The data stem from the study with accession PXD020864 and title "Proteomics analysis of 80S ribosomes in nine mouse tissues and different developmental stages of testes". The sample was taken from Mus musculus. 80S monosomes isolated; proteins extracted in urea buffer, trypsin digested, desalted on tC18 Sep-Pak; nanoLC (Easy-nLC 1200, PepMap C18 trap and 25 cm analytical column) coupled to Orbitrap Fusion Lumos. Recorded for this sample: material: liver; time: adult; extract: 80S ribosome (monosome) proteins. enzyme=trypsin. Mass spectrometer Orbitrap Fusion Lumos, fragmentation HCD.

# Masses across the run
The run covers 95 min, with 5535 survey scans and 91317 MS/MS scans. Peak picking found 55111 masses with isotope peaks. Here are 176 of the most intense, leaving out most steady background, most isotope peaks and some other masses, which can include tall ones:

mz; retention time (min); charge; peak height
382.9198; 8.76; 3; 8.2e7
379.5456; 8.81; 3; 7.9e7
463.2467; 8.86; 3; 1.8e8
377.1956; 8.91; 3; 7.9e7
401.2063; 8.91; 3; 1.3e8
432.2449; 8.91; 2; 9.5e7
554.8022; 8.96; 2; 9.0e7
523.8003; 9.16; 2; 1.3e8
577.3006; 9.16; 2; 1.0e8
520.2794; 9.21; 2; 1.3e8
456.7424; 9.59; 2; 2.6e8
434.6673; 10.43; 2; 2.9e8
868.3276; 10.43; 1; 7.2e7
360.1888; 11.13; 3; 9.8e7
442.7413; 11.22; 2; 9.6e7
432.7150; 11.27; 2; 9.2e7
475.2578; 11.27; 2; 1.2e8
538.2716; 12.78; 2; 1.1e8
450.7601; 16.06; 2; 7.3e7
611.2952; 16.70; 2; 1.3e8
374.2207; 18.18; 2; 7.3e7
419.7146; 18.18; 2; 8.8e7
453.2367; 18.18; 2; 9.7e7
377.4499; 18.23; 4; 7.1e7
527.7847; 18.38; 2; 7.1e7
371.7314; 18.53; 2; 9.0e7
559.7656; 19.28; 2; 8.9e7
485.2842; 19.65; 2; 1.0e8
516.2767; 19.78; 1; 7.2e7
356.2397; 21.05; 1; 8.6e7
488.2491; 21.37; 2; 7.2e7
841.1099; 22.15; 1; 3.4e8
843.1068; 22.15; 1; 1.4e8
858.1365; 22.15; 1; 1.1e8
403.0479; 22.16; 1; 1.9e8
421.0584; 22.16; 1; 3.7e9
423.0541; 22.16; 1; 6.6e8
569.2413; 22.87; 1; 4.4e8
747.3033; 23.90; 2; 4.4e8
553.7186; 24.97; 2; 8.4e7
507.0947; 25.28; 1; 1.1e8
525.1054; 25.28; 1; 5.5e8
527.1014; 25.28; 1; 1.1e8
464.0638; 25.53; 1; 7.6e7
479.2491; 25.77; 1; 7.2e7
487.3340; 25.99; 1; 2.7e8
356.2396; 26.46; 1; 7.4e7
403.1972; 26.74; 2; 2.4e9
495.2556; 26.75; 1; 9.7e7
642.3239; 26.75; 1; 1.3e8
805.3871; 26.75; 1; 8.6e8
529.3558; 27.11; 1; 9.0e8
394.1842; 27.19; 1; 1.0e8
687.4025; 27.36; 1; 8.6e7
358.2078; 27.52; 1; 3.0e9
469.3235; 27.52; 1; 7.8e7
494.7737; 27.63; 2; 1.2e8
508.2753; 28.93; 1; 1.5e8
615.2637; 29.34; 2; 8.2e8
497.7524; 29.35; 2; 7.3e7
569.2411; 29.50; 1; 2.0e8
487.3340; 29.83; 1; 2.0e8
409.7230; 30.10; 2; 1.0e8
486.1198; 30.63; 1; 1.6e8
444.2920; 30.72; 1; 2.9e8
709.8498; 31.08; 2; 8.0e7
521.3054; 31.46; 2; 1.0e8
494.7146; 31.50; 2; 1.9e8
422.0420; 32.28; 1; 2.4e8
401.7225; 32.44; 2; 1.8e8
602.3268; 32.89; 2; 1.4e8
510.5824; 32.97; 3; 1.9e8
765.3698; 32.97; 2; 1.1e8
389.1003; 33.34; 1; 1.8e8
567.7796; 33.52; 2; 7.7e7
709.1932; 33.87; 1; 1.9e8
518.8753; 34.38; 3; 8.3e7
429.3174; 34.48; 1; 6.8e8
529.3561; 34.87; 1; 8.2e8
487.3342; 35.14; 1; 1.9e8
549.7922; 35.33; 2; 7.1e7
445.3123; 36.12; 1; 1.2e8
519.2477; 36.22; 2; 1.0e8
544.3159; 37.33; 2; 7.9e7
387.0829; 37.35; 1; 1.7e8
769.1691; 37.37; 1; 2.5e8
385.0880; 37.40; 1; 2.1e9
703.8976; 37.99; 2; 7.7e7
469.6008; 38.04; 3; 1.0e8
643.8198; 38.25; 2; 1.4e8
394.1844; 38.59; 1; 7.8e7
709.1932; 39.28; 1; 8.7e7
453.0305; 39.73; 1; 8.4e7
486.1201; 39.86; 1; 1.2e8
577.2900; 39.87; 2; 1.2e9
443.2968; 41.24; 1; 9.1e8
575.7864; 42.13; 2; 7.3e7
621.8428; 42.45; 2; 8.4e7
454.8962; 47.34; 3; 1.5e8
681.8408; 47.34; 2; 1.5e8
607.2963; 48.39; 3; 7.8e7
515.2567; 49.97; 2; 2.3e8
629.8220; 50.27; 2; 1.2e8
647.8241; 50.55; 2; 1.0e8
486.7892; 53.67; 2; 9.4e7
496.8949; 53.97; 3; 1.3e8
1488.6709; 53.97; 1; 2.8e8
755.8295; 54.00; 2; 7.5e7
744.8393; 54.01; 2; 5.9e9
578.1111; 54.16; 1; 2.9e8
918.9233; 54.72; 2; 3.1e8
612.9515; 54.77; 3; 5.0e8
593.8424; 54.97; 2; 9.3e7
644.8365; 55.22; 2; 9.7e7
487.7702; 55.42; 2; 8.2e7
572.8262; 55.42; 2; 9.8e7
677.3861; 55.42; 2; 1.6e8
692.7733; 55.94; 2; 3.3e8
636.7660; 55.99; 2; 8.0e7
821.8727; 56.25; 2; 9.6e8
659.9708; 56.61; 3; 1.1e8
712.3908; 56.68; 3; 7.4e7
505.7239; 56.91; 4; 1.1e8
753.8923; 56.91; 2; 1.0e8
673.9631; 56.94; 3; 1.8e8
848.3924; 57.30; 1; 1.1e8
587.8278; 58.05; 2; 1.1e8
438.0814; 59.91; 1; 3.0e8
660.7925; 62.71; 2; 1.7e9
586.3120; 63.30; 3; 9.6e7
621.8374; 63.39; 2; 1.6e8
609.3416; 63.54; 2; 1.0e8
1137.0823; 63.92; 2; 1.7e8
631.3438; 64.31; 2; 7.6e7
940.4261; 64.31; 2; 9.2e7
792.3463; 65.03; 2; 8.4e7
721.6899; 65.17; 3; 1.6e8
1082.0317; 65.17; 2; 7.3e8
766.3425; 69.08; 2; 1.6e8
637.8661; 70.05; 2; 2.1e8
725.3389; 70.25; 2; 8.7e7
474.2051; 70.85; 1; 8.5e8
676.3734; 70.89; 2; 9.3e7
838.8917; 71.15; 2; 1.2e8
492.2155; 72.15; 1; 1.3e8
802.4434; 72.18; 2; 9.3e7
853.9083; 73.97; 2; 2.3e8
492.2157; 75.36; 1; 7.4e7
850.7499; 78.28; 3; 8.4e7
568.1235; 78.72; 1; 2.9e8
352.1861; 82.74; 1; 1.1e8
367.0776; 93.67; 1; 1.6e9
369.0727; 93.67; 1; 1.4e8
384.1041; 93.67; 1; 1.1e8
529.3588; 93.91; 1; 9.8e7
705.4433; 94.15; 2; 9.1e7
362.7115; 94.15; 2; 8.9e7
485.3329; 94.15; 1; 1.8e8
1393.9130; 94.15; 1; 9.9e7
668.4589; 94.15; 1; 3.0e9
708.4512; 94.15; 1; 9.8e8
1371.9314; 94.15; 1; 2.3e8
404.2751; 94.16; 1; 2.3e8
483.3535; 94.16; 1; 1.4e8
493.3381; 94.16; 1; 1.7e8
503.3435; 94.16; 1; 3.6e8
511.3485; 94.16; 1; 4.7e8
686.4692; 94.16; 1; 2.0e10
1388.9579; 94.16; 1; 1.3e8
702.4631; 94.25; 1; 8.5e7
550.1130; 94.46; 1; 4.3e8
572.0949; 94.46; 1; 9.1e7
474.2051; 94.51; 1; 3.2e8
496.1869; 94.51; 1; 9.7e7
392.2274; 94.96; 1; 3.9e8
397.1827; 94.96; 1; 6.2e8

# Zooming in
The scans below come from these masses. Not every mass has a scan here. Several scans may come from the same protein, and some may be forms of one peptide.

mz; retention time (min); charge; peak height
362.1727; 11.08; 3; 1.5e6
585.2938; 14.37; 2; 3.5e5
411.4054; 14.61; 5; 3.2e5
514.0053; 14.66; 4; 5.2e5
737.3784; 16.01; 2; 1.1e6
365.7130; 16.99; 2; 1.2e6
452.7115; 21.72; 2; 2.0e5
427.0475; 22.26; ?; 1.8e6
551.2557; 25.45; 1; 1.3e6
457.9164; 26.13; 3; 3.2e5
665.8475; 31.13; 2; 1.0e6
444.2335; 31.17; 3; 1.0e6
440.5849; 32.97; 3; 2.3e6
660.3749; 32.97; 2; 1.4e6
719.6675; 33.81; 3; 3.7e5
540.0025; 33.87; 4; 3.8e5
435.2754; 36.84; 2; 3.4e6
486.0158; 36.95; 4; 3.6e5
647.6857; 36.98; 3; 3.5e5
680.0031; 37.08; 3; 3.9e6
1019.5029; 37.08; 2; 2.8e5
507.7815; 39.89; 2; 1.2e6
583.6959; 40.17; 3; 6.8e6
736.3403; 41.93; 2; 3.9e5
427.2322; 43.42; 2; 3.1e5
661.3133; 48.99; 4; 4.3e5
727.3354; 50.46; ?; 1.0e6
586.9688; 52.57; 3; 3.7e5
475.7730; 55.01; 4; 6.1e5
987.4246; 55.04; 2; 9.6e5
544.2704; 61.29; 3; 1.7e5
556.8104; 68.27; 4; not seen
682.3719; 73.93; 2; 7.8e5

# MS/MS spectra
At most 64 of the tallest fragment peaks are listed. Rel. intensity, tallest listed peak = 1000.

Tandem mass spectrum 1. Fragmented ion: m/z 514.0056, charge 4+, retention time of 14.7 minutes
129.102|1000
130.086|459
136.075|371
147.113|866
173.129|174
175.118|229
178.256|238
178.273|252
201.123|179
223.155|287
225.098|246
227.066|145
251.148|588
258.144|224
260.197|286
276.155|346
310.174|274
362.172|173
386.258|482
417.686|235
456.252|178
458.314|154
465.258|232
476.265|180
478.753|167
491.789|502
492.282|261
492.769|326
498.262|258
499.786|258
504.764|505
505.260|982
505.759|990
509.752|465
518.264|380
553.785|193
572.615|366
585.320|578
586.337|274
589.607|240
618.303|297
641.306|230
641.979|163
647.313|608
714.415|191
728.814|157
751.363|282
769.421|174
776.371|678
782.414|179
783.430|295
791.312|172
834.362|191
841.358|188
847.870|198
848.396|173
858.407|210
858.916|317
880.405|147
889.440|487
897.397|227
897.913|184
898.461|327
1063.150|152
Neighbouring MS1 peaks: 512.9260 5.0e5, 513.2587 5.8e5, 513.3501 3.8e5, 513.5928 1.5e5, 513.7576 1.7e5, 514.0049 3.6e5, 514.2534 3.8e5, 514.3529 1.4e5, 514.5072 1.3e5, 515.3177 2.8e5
Matched peaks: 129.102 y(1)-H2O | 130.086 y(1)-NH3 | 147.113 y(1) | 173.129 a(2) | 201.123 b(2) | 260.197 y(2) | 417.686 b(7)²⁺ | 509.752 b(9)²⁺ | 518.264 y(9)²⁺ | 553.785 y(10)²⁺ | 572.615 y(15)³⁺ | 618.303 y(16)³⁺ | 647.313 y(17)³⁺ | 769.421 y(7) | 834.362 b(7) | 847.870 b(15)²⁺ | 858.407 y(15)²⁺ | 858.916 y(15)²⁺+i | 897.397 b(16)²⁺ | 898.461 y(8)
Proposed peptide: LSHHAC(cam)QIAHEHTDGVIK (99%)

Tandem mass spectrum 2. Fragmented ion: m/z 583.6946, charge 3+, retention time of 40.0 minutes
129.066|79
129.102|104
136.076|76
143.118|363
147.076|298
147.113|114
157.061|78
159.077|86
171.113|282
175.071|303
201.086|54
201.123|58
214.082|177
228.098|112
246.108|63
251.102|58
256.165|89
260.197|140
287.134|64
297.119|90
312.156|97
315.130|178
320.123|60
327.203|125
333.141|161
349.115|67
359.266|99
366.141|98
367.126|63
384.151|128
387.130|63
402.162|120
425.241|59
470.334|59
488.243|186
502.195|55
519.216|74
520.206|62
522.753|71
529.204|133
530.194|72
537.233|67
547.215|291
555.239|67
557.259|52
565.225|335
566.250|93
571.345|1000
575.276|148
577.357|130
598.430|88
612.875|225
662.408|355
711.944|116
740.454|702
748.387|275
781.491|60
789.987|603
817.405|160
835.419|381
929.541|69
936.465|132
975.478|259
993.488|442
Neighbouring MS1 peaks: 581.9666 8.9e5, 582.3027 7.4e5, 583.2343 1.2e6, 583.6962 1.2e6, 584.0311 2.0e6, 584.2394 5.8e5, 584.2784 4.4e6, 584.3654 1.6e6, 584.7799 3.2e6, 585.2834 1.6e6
Matched peaks: 129.102 y(1)-H2O | 143.118 a(2) | 147.113 y(1) | 171.113 b(2) | 256.165 VVG internal | 260.197 y(2) | 327.203 b(4) | 470.334 y(4) | 577.357 y(11)²⁺ | 598.430 y(5) | 612.875 y(12)²⁺ | 662.408 y(13)²⁺ | 711.944 y(14)²⁺ | 740.454 y(15)²⁺ | 789.987 y(16)²⁺
Proposed peptide: AVVGVVAGGGRIDKPILK (99%)

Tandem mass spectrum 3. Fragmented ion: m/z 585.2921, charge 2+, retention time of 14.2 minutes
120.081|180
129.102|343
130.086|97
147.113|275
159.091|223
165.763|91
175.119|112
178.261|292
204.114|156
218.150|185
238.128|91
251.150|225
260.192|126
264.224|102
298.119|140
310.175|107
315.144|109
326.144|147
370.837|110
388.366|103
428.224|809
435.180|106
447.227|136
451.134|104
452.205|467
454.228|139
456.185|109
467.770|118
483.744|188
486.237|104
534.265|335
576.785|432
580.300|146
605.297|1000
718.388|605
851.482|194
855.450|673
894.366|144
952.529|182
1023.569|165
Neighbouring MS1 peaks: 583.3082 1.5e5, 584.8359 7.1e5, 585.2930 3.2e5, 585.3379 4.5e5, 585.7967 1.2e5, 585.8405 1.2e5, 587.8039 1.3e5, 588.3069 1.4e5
Matched peaks: 159.091 Imm-W | 175.119 y(1) | 251.150 HL internal | 298.119 b(2)-NH3 | 315.144 b(2) | 428.224 y(9)²⁺ | 435.180 b(3)-NH3 | 447.227 y(5) | 452.205 b(3) | 483.744 y(10)-NH3²⁺ | 534.265 y(6) | 576.785 prec-NH3²⁺ | 605.297 y(7) | 718.388 y(8) | 855.450 y(9)
Proposed peptide: WQHLASGGSAR (99%)

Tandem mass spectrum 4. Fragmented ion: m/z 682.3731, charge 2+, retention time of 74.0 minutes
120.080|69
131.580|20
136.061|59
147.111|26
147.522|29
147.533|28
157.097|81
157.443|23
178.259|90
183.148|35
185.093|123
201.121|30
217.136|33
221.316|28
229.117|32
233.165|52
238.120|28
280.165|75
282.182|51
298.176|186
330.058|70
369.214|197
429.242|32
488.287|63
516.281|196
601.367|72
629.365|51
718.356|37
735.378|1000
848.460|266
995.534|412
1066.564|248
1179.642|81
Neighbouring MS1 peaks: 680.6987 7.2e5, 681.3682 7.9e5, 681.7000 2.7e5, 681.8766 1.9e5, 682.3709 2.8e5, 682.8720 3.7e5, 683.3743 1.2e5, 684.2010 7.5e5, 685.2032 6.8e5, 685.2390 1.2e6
Matched peaks: 120.080 Imm-F | 157.097 a(2) | 185.093 b(2) | 280.165 b(3)-H2O | 282.182 PLA internal | 298.176 b(3) | 369.214 b(4) | 488.287 a(5) | 516.281 b(5) | 601.367 a(6) | 629.365 b(6) | 718.356 y(7)-NH3 | 735.378 y(7) | 848.460 y(8) | 995.534 y(9) | 1066.564 y(10) | 1179.642 y(11)
Proposed peptide: SPLAFIPFSAGTR (90%)

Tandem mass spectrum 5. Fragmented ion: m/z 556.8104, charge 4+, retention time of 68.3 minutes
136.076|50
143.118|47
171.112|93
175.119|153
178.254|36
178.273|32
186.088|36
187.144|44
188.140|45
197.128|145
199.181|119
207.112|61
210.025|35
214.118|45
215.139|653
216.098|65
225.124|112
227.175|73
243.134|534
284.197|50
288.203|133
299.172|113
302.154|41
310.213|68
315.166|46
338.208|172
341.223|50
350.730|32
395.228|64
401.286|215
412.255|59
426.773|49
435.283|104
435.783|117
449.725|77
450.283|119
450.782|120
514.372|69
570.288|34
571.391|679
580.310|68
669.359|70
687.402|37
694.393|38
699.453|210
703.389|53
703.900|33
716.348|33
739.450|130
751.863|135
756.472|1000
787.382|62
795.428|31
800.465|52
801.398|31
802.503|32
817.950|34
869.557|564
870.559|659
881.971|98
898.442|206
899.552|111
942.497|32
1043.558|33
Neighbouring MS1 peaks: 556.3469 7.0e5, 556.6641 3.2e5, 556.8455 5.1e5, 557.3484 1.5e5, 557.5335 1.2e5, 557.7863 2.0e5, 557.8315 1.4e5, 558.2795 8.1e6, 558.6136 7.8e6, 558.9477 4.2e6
Matched peaks: -
Proposed peptide: unidentified
Several fragments fit a peptide of similar m/z: ELLGQGLLLR [z=2] - 175.119 y(1) | 243.134 b(2) | 288.203 y(2) | 401.286 y(3) | 514.372 y(4) | 571.391 y(5) | 699.453 y(6) | 756.472 y(7) | 869.557 y(8)

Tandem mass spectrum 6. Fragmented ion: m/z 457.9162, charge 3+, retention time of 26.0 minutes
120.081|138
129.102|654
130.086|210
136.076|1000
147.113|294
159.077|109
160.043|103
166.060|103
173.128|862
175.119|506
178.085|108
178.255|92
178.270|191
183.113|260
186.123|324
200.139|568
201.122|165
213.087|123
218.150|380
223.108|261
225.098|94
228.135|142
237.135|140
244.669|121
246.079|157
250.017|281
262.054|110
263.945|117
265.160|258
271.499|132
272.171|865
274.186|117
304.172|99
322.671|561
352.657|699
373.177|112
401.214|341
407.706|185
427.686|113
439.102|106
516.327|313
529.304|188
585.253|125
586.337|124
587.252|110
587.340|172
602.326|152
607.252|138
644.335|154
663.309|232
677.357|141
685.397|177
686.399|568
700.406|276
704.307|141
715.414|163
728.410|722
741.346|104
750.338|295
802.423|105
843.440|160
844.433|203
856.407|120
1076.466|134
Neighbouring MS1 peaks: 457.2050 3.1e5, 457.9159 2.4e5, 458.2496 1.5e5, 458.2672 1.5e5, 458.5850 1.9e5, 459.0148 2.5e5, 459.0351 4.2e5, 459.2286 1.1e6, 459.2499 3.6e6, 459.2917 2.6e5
Matched peaks: 120.081 Imm-F | 175.119 y(1) | 265.160 y(4)²⁺ | 272.171 y(2) | 304.172 b(2) | 322.671 y(5)²⁺ | 401.214 y(3) | 516.327 b(4) | 529.304 y(4) | 585.253 PDDKE internal | 644.335 y(5) | 728.410 b(6) | 741.346 y(6)-H2O | 843.440 b(7) | 856.407 y(7)
Proposed peptide: FRVLPDDKEPR (99%)

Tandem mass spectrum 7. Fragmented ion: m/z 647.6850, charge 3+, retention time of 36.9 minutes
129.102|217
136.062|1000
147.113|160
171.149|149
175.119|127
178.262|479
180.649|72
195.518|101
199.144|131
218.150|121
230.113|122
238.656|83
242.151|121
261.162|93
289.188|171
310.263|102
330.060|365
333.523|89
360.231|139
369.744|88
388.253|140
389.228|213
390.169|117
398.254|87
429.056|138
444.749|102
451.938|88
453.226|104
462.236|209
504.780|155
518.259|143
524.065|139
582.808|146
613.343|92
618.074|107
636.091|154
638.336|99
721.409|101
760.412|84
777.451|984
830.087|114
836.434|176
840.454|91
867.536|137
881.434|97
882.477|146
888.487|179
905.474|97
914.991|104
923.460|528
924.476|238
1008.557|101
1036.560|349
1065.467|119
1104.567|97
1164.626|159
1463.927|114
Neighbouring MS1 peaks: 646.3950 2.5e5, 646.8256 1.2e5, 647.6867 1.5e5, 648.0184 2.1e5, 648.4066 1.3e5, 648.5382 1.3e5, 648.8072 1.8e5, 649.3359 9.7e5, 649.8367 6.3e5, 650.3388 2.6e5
Matched peaks: 129.102 y(1)-H2O | 147.113 y(1) | 242.151 b(2) | 389.228 y(6)²⁺ | 390.169 PYE internal | 398.254 b(3) | 444.749 y(7)-NH3²⁺ | 453.226 b(8)-H2O²⁺ | 462.236 b(8)²⁺ | 582.808 b(10)²⁺ | 721.409 b(6) | 760.412 y(6)-NH3 | 777.451 y(6) | 836.434 b(7) | 888.487 y(7)-NH3 | 905.474 y(15)-H2O²⁺ | 923.460 b(8) | 1008.557 a(9) | 1036.560 b(9) | 1164.626 b(10)
Proposed peptide: IQRPPEDSIQPYEKIK (99%)

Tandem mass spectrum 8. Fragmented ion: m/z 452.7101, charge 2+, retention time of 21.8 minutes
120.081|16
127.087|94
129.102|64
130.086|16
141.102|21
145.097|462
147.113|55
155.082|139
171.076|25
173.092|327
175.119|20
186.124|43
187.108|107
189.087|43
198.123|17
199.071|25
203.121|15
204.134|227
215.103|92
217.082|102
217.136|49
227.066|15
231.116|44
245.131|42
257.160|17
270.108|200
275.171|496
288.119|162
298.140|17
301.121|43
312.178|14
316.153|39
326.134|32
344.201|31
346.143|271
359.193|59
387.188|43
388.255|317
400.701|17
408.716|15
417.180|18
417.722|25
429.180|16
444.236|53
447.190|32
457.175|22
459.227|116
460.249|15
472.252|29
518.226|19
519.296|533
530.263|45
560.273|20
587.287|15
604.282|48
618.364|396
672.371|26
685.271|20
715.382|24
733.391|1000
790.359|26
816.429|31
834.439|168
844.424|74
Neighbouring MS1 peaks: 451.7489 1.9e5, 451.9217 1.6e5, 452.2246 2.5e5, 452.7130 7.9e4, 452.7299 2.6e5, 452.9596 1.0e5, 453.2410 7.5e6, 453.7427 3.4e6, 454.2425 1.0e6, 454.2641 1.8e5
Matched peaks: -
Proposed peptide: none found
Several fragments fit a peptide of similar m/z: ATDVMIAGK [z=2] - 147.113 y(1) | 173.092 b(2) | 204.134 y(2) | 275.171 y(3) | 288.119 b(3) | 387.188 b(4) | 388.255 y(4) | 518.226 b(5) | 519.296 y(5) | 618.364 y(6) | 733.391 y(7) | 834.439 y(8)

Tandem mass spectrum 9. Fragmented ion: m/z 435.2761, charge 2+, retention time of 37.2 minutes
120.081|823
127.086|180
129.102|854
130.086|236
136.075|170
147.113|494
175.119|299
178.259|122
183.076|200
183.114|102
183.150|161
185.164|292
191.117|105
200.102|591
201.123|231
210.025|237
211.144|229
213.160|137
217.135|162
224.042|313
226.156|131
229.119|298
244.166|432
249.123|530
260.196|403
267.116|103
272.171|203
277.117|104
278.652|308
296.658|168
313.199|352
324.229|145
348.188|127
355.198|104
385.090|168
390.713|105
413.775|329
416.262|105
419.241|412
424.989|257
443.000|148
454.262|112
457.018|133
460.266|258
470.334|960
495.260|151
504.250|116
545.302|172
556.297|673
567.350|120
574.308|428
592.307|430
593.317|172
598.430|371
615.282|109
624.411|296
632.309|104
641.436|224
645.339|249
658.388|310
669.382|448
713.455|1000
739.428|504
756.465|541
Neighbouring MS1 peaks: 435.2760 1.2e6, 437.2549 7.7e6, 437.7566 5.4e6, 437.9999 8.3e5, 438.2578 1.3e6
Against scan 2, this peptide measures about 879.52 Da lighter. Shared peaks include that scan's y(1), y(2) and y(4).
Matched peaks: 129.102 y(1)-H2O | 130.086 y(1)-NH3 | 147.113 y(1) | 201.123 a(2) | 229.119 b(2) | 260.196 y(2) | 324.229 PIL internal | 470.334 y(4) | 624.411 y(5)-NH3 | 641.436 y(5) | 739.428 y(6)-NH3 | 756.465 y(6)
Proposed peptide: IDK(carb)PILK (75%); alternatively (carb)-IDKPILK (15%)

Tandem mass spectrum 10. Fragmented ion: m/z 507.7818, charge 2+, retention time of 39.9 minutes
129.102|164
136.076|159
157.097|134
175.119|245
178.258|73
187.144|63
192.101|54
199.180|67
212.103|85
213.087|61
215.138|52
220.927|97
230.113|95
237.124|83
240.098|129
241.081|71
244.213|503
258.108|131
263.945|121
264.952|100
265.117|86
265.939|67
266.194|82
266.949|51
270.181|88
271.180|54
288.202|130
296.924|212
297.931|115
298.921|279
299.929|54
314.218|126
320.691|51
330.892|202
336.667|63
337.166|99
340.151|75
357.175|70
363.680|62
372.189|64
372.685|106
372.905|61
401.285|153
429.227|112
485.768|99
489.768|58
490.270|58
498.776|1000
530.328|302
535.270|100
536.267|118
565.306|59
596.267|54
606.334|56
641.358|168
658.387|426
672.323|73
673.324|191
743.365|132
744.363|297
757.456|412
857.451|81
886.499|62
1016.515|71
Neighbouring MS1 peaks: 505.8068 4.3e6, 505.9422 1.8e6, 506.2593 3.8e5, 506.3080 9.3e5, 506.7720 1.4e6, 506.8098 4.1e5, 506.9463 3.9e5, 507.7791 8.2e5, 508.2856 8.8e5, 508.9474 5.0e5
Matched peaks: 175.119 y(1) | 230.113 a(2) | 240.098 b(2)-H2O | 241.081 b(2)-NH3 | 258.108 b(2) | 288.202 y(2) | 320.691 y(5)-H2O²⁺ | 340.151 b(3)-NH3 | 357.175 b(3) | 401.285 y(3) | 498.776 prec-H2O²⁺ | 530.328 y(4) | 596.267 b(5)-H2O | 641.358 y(5)-NH3 | 658.387 y(5) | 757.456 y(6) | 886.499 y(7)
Proposed peptide: QEVQELLR (99%)

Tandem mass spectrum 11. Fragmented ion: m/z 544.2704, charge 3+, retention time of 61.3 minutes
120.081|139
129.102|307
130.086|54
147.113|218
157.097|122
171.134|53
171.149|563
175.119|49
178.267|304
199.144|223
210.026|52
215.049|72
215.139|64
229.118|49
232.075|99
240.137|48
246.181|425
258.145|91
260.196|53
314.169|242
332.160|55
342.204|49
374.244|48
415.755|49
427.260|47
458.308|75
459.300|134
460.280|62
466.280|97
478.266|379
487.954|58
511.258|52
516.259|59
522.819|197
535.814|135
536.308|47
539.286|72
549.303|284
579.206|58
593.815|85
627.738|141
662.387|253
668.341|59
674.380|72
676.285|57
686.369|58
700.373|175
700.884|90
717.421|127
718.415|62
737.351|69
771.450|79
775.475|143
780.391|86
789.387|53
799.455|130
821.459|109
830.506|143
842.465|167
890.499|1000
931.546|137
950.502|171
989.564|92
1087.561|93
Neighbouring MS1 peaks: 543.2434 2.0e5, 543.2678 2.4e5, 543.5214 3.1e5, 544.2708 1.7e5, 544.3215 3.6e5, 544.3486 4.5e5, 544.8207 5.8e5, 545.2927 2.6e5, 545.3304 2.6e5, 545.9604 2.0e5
Matched peaks: 120.081 Imm-F | 175.119 y(1) | 232.075 b(2) | 332.160 b(6)-H2O²⁺ | 458.308 y(4) | 593.815 y(10)²⁺ | 674.380 y(6) | 700.373 y(12)²⁺ | 780.391 y(13)²⁺ | 821.459 y(7) | 950.502 y(8) | 1087.561 y(9)
Proposed peptide: AC(cam)NVVHEFTDAVIR (90%)
Probably mixed in: VVDLLAPYAK [z=2] - 147.113 y(1) | 199.144 b(2) | 314.169 b(3) | 478.266 y(4) | 549.303 y(5) | 662.387 y(6) | 775.475 y(7) | 890.499 y(8) | 989.564 y(9)

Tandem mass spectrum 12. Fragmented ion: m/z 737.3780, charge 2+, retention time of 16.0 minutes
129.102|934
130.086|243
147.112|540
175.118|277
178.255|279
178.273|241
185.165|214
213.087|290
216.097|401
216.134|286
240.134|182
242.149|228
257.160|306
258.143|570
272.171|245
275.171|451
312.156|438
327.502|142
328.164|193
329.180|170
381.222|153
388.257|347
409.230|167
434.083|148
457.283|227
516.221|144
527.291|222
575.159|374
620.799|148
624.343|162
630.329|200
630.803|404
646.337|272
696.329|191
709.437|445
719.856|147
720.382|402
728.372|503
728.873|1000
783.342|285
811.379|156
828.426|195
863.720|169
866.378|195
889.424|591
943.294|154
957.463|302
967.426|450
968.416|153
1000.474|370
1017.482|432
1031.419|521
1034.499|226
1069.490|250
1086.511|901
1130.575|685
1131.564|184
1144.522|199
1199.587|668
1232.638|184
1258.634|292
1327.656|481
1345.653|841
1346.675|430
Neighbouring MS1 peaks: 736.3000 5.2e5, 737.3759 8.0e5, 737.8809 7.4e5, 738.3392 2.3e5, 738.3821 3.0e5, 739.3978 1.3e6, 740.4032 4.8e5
Matched peaks: 129.102 y(1)-H2O | 130.086 y(1)-NH3 | 147.112 y(1) | 216.097 SQ internal | 216.134 b(2) | 242.149 QL internal | 257.160 y(2)-H2O | 258.143 y(2)-NH3 | 275.171 y(2) | 329.180 SQL internal | 388.257 y(3) | 457.283 b(4) | 646.337 y(5) | 728.372 prec-H2O²⁺ | 728.873 prec-NH3²⁺ | 811.379 b(7)-NH3 | 828.426 b(7) | 889.424 y(7) | 957.463 b(8) | 1000.474 y(8)-NH3 | 1017.482 y(8) | 1069.490 b(9)-NH3 | 1086.511 b(9) | 1130.575 y(9) | 1199.587 b(10) | 1258.634 y(10) | 1327.656 b(11) | 1345.653 y(11)
Proposed peptide: KSQLQNEEELQK (99%)

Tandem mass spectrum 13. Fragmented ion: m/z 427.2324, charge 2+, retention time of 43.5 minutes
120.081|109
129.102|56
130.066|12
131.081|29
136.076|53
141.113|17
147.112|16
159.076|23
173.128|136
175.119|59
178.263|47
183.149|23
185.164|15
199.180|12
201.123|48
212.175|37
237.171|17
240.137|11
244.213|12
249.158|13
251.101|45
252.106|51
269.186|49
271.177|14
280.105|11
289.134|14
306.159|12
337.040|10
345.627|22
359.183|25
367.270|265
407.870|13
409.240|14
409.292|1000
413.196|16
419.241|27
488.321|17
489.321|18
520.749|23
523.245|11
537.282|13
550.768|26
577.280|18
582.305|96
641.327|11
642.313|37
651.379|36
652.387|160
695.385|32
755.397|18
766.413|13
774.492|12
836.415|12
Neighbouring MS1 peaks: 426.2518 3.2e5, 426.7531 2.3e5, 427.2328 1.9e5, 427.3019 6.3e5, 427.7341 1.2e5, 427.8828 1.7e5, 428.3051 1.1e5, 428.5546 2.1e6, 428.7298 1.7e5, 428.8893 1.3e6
Matched peaks: 131.081 a(2) | 136.076 Imm-Y | 159.076 b(2) | 175.119 y(1) | 289.134 y(2)-NH3 | 306.159 y(2) | 419.241 y(3) | 582.305 y(4) | 695.385 y(5)
Proposed peptide: SAIYLMR (90%)

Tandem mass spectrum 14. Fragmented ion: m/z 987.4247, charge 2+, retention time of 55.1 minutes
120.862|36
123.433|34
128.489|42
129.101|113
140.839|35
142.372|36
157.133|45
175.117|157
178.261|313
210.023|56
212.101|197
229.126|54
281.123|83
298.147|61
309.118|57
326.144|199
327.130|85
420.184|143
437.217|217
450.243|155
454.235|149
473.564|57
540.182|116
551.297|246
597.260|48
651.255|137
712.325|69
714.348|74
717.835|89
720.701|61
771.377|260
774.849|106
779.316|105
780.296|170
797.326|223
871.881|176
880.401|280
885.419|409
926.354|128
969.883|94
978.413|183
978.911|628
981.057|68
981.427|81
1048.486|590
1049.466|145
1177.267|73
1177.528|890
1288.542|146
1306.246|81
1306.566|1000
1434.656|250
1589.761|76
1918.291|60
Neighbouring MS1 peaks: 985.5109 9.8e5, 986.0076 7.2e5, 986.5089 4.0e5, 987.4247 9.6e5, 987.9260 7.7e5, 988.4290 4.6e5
Matched peaks: 175.117 y(1) | 309.118 PN(-nh3)N internal | 450.243 y(4) | 540.182 b(5) | 551.297 y(5) | 651.255 b(6)-NH3 | 714.348 y(6) | 717.835 y(12)²⁺ | 771.377 y(7) | 774.849 y(13)²⁺ | 779.316 b(7)-H2O | 780.296 b(7)-NH3 | 797.326 b(7) | 871.881 y(15)²⁺ | 885.419 y(8) | 926.354 b(8) | 978.413 prec-H2O²⁺ | 978.911 prec-NH3²⁺ | 1048.486 y(9) | 1177.528 y(10) | 1288.542 y(11)-H2O | 1306.566 y(11) | 1434.656 y(12)
Proposed peptide: C(cam)APN(-nh3)NKEEYNGYTGAFR (60%); alternatively C(cam)APNN(-nh3)KEEYNGYTGAFR (10%)

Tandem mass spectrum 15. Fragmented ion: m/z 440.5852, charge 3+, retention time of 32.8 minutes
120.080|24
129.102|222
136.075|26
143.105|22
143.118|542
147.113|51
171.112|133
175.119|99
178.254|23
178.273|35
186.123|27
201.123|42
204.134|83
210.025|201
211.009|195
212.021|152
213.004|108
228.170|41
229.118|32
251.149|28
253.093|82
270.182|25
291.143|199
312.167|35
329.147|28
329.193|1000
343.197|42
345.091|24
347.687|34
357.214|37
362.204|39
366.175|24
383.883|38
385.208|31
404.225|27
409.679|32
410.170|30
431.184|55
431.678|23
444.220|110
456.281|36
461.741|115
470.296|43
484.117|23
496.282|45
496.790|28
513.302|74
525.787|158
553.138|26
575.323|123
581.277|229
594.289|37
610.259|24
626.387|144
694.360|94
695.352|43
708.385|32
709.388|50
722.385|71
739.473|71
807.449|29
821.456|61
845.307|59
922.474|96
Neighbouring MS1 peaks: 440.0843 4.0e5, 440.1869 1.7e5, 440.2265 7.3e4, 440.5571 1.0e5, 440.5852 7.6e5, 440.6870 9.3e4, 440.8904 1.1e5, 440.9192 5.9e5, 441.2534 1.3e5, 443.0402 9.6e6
Matched peaks: 143.118 a(2) | 171.112 b(2) | 175.119 y(1) | 201.123 DI-CO internal | 228.170 VK internal | 229.118 DI internal | 251.149 IH internal | 253.093 HD internal | 270.182 b(3) | 291.143 y(5)²⁺ | 312.167 y(3)-NH3 | 329.193 y(3) | 343.197 VKD internal | 347.687 y(6)²⁺ | 357.214 KDI internal | 366.175 IHD internal | 383.883 y(10)³⁺ | 404.225 y(7)²⁺ | 444.220 y(4) | 456.281 IVKD internal | 461.741 y(8)²⁺ | 470.296 KDII internal | 496.282 b(9)²⁺ | 513.302 b(5) | 525.787 y(9)²⁺ | 575.323 y(10)²⁺ | 581.277 y(5) | 626.387 b(6) | 694.360 y(6) | 739.473 b(7) | 807.449 y(7) | 922.474 y(8)
Proposed peptide: GIVKDIIHDPGR (99%)

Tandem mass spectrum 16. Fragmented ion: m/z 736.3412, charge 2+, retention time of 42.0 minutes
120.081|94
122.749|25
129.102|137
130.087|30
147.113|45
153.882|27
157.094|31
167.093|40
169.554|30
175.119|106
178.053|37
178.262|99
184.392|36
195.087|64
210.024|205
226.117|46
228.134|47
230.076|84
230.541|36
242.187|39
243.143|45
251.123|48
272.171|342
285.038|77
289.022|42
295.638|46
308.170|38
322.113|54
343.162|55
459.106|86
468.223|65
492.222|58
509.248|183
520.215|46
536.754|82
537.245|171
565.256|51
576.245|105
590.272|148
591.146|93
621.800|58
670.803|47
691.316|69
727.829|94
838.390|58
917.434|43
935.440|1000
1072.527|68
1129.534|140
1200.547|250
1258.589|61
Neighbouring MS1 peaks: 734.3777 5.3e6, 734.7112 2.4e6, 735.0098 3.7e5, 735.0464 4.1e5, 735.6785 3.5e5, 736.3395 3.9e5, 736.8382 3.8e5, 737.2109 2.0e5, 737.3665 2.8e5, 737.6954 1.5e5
Matched peaks: 120.081 Imm-F | 167.093 GH-CO internal | 175.119 y(1) | 195.087 GH internal | 228.134 NL internal | 230.076 b(2) | 308.170 LGH internal | 343.162 b(3) | 468.223 y(7)²⁺ | 509.248 a(5) | 520.215 b(5)-NH3 | 536.754 y(8)²⁺ | 537.245 b(5) | 565.256 y(9)²⁺ | 621.800 y(10)²⁺ | 670.803 y(11)-NH3²⁺ | 691.316 y(5) | 727.829 prec-NH3²⁺ | 838.390 y(6) | 917.434 y(7)-H2O | 935.440 y(7) | 1129.534 y(9)
Proposed peptide: NDLGHPFC(cam)ENLR (99%)

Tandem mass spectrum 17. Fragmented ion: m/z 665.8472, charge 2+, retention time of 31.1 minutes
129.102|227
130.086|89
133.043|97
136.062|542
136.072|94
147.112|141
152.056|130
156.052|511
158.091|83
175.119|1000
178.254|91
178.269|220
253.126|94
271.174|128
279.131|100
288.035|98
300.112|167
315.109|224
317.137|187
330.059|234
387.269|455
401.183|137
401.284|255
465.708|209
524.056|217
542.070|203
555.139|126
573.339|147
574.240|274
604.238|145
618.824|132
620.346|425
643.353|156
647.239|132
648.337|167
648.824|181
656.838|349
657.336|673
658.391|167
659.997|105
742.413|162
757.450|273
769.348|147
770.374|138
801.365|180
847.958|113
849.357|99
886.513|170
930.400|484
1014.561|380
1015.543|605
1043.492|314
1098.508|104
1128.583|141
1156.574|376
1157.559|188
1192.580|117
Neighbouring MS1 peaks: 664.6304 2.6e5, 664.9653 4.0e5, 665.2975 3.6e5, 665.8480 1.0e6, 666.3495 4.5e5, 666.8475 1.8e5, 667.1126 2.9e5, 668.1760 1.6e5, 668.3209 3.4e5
Relative to scan 10, this peptide measures about 316.13 Da heavier. Recurring here: scan 10's y(1), y(3), y(5), y(6) and y(7). Shifted by that mass: that scan's b(2) to 574.240 (b(4) here).
Matched peaks: 133.043 a(1) | 158.091 y(1)-NH3 | 175.119 y(1) | 271.174 y(2)-NH3 | 300.112 b(2)-NH3 | 317.137 b(2) | 401.183 b(6)²⁺ | 401.284 y(3) | 465.708 b(7)²⁺ | 574.240 b(4) | 656.838 prec-H2O²⁺ | 657.336 prec-NH3²⁺ | 658.391 y(5) | 757.450 y(6) | 801.365 b(6) | 886.513 y(7) | 930.400 b(7) | 1014.561 y(8) | 1043.492 b(8) | 1128.583 a(9) | 1156.574 b(9)
Proposed peptide: C(cam)RQEVQELLR (99%)

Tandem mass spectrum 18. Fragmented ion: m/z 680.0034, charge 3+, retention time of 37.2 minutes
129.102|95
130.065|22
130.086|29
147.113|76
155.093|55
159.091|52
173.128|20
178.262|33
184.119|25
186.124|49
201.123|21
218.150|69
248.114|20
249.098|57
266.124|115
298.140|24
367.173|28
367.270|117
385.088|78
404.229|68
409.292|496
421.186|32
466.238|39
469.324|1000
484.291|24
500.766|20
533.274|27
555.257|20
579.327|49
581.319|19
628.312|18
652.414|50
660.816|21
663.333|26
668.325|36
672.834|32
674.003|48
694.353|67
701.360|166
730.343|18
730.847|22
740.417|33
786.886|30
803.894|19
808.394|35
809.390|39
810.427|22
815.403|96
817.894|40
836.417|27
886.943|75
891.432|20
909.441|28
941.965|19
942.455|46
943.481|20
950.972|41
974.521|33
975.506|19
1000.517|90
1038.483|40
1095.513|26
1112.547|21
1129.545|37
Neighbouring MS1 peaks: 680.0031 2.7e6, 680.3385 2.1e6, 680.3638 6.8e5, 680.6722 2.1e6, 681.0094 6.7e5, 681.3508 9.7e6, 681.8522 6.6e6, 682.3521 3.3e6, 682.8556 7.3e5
Matched peaks: 129.102 y(1)-H2O | 130.086 y(1)-NH3 | 147.113 y(1) | 159.091 Imm-W | 186.124 GK internal | 201.123 y(2)-NH3 | 218.150 y(2) | 248.114 b(2)-H2O | 249.098 b(2)-NH3 | 266.124 b(2) | 298.140 PAE internal | 367.173 b(3) | 404.229 y(3) | 466.238 b(4) | 500.766 y(9)²⁺ | 533.274 y(4) | 555.257 PAEWA internal | 579.327 b(5) | 660.816 b(12)-NH3²⁺ | 672.834 y(12)²⁺ | 674.003 prec-H2O³⁺ | 694.353 b(6) | 701.360 y(6) | 730.343 y(13)²⁺ | 730.847 y(13)²⁺+i | 786.886 y(14)²⁺ | 808.394 b(7) | 815.403 y(7) | 817.894 b(15)²⁺ | 836.417 y(15)²⁺ | 886.943 y(16)²⁺ | 891.432 b(8)-H2O | 909.441 b(8) | 941.965 y(17)-H2O²⁺ | 942.455 y(17)-NH3²⁺ | 950.972 y(17)²⁺ | 1000.517 y(9) | 1038.483 b(9) | 1095.513 b(10) | 1112.547 y(10)-NH3
Proposed peptide: HQTVLDNTEGKNPAEWAK (99%)

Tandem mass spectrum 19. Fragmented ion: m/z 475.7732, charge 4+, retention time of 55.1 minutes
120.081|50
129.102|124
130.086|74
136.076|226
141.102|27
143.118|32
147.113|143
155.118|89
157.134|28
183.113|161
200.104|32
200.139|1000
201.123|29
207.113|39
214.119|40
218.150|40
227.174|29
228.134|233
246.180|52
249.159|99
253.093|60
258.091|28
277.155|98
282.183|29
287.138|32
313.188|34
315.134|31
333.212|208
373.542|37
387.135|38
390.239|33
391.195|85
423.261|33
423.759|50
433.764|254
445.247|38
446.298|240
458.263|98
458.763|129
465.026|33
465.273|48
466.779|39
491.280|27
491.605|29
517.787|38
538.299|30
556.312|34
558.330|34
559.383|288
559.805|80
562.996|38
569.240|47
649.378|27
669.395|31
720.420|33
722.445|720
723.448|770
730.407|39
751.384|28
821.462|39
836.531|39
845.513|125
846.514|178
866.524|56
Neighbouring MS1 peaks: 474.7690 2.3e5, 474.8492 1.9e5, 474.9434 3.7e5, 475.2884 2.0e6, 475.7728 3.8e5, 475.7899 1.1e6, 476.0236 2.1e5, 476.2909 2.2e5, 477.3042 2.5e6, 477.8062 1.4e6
Matched peaks: 129.102 y(1)-H2O | 130.086 y(1)-NH3 | 147.113 y(1) | 200.139 y(2)-H2O | 201.123 y(2)-NH3 | 214.119 b(2) | 218.150 y(2) | 313.188 b(3) | 373.542 y(11)³⁺ | 433.764 y(9)²⁺ | 491.280 y(10)²⁺ | 491.605 b(14)³⁺ | 517.787 b(9)²⁺ | 538.299 b(5)-H2O | 556.312 b(5) | 559.805 y(11)²⁺ | 562.996 y(16)³⁺ | 669.395 b(6) | 730.407 y(14)²⁺ | 866.524 y(9)
Proposed peptide: (carb)-GIVKDIIHDPGRGAPLAK (85%)

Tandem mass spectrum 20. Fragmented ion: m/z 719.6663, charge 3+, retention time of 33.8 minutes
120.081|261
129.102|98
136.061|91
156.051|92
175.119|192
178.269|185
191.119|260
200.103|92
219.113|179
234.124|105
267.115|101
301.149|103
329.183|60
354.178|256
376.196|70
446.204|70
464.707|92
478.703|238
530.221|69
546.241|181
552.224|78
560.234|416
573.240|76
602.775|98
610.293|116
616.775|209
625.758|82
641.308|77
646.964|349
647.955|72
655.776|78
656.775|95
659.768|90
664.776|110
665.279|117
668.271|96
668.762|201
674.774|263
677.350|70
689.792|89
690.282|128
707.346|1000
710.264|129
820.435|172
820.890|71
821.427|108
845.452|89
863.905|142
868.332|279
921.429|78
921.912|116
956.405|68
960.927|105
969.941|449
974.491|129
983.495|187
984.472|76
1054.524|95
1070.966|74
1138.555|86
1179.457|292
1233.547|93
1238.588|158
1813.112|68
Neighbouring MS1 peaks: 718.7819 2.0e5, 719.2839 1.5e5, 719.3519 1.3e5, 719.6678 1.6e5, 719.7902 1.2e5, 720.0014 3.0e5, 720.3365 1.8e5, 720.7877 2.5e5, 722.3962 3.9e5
Matched peaks: 120.081 Imm-F | 175.119 y(1) | 191.119 a(2) | 219.113 b(2) | 354.178 y(7)²⁺ | 376.196 y(4) | 446.204 y(5)-NH3 | 610.293 y(6) | 646.964 y(18)³⁺ | 707.346 y(7) | 820.435 y(8) | 863.905 y(16)²⁺ | 921.429 y(17)²⁺ | 960.927 y(18)-H2O²⁺ | 969.941 y(18)²⁺ | 983.495 y(9) | 1054.524 y(10)
Proposed peptide: FAPDSSHHSHAYLPFSGGSR (99%)

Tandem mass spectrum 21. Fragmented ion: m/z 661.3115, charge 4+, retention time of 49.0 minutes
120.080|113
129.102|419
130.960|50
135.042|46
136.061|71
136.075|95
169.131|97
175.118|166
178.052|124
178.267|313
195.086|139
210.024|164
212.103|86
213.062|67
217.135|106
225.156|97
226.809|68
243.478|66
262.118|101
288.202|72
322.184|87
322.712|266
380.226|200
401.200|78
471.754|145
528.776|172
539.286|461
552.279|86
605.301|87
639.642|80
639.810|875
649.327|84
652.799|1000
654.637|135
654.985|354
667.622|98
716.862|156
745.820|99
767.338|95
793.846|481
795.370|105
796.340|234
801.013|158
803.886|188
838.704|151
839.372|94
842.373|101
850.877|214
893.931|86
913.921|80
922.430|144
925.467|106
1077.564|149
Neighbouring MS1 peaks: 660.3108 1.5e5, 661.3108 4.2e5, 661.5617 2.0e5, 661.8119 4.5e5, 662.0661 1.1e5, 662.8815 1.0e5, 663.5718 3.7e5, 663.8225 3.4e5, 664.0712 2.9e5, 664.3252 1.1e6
Matched peaks: 120.080 Imm-F | 136.075 Imm-Y | 175.118 y(1) | 225.156 b(2)-NH3 | 322.184 y(2) | 401.200 TALD internal | 471.754 b(8)²⁺ | 528.776 b(9)²⁺ | 552.279 y(4) | 649.327 b(12)²⁺ | 654.637 b(17)³⁺ | 667.622 y(16)³⁺ | 767.338 y(19)³⁺ | 793.846 y(13)²⁺ | 796.340 y(6) | 801.013 y(20)³⁺ | 838.704 y(21)³⁺ | 850.877 y(14)²⁺ | 925.467 b(8)-NH3
Proposed peptide: KLTALDYHNPSGFNC(cam)KDETEFR (99%)

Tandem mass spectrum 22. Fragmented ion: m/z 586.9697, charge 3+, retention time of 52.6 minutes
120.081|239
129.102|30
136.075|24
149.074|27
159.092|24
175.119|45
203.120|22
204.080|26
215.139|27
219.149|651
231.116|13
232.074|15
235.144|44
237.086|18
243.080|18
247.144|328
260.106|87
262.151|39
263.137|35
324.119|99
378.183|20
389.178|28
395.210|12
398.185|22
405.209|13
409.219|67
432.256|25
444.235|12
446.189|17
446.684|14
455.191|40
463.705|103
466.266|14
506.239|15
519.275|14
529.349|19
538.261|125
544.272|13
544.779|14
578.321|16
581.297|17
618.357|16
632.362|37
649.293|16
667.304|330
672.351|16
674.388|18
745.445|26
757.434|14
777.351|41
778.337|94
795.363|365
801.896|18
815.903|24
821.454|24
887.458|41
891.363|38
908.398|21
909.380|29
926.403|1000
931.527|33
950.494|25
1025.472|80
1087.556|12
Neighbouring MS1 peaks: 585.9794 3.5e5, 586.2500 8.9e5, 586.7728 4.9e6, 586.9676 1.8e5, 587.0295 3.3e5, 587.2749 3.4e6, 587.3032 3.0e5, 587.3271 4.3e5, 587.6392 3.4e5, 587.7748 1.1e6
Relative to scan 11, the neutral mass is about 128.10 Da heavier. The peaks in common include scan 11's y(1), y(6), y(7), y(8) and y(9).
Matched peaks: 120.081 Imm-F | 175.119 y(1) | 405.209 b(7)²⁺ | 544.272 y(14)³⁺ | 581.297 prec-NH3³⁺ | 672.351 b(6) | 674.388 y(6) | 815.903 y(14)²⁺ | 821.454 y(7) | 950.494 y(8) | 1087.556 y(9)
Proposed peptide: KAC(cam)NVVHEFTDAVIR (90%)
Probably mixed in: FVMQEEFSR [z=2] - 247.144 b(2) | 262.151 y(2) | 378.183 b(3) | 409.219 y(3) | 538.261 y(4) | 667.304 y(5) | 795.363 y(6) | 926.403 y(7) | 1025.472 y(8)

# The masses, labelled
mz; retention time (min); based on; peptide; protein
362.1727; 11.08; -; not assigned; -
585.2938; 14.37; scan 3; WQHLASGGSAR; a variant or close relative of Cyp4f14
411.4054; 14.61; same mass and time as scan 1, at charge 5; LSHHAC(cam)QIAHEHTDGVIK; Cyp4a14
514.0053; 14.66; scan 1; LSHHAC(cam)QIAHEHTDGVIK; Cyp4a14
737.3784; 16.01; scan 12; KSQLQNEEELQK; Cyp4a14
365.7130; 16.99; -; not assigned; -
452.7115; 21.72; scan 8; not assigned; -
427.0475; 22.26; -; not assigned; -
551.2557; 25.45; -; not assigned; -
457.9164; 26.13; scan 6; FRVLPDDKEPR; a variant or close relative of Cyp4f14
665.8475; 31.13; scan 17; C(cam)RQEVQELLR; Cyp4f14
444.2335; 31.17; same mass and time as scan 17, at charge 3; C(cam)RQEVQELLR; Cyp4f14
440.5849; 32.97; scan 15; GIVKDIIHDPGR; Rpl8
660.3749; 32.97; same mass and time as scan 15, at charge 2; GIVKDIIHDPGR; Rpl8
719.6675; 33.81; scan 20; FAPDSSHHSHAYLPFSGGSR; Cyp4a14
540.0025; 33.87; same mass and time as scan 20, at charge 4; FAPDSSHHSHAYLPFSGGSR; Cyp4a14
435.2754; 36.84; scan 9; IDK(carb)PILK (site uncertain); Rpl8
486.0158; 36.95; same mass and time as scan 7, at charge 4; IQRPPEDSIQPYEKIK; Ugp2
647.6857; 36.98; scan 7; IQRPPEDSIQPYEKIK; Ugp2
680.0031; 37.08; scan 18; HQTVLDNTEGKNPAEWAK; Tf
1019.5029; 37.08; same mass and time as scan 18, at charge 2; HQTVLDNTEGKNPAEWAK; Tf
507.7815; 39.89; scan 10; QEVQELLR; Cyp4f14
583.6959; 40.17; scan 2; AVVGVVAGGGRIDKPILK; Rpl8
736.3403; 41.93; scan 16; NDLGHPFC(cam)ENLR; Agl
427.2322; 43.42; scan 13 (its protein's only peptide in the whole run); SAIYLMR; Itfg1 (rests on one peptide)
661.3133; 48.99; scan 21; KLTALDYHNPSGFNC(cam)KDETEFR; RTRAF
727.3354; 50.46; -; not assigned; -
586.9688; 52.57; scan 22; KAC(cam)NVVHEFTDAVIR; Cyp4f14
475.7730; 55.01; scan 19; (carb)-GIVKDIIHDPGRGAPLAK; Rpl8
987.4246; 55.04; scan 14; C(cam)APN(-nh3)NKEEYNGYTGAFR (uncertain); Tf, if the peptide is right
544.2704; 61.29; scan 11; AC(cam)NVVHEFTDAVIR; Cyp4f14
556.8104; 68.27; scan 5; not assigned; -
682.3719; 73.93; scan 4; SPLAFIPFSAGTR; a variant or close relative of Cyp4f14

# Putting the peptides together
- Scans 1, 12 and 20: 3 peptides of Cytochrome P450 4A14 (Cyp4a14, O35728). These scans cover residues 248-265, 268-279 and 433-452 of its 507 residues.
- Scans 2, 9, 15 and 19: 4 peptides of Large ribosomal subunit protein uL2 (Rpl8, P62918). These scans cover residues 43-60 and 164-181 of its 257 residues.
- Scans 3, 4, 6, 10, 11, 17 and 22: 7 peptides of Leukotriene-B4 omega-hydroxylase 3 (Cyp4f14, Q9EP75) or of its close relatives.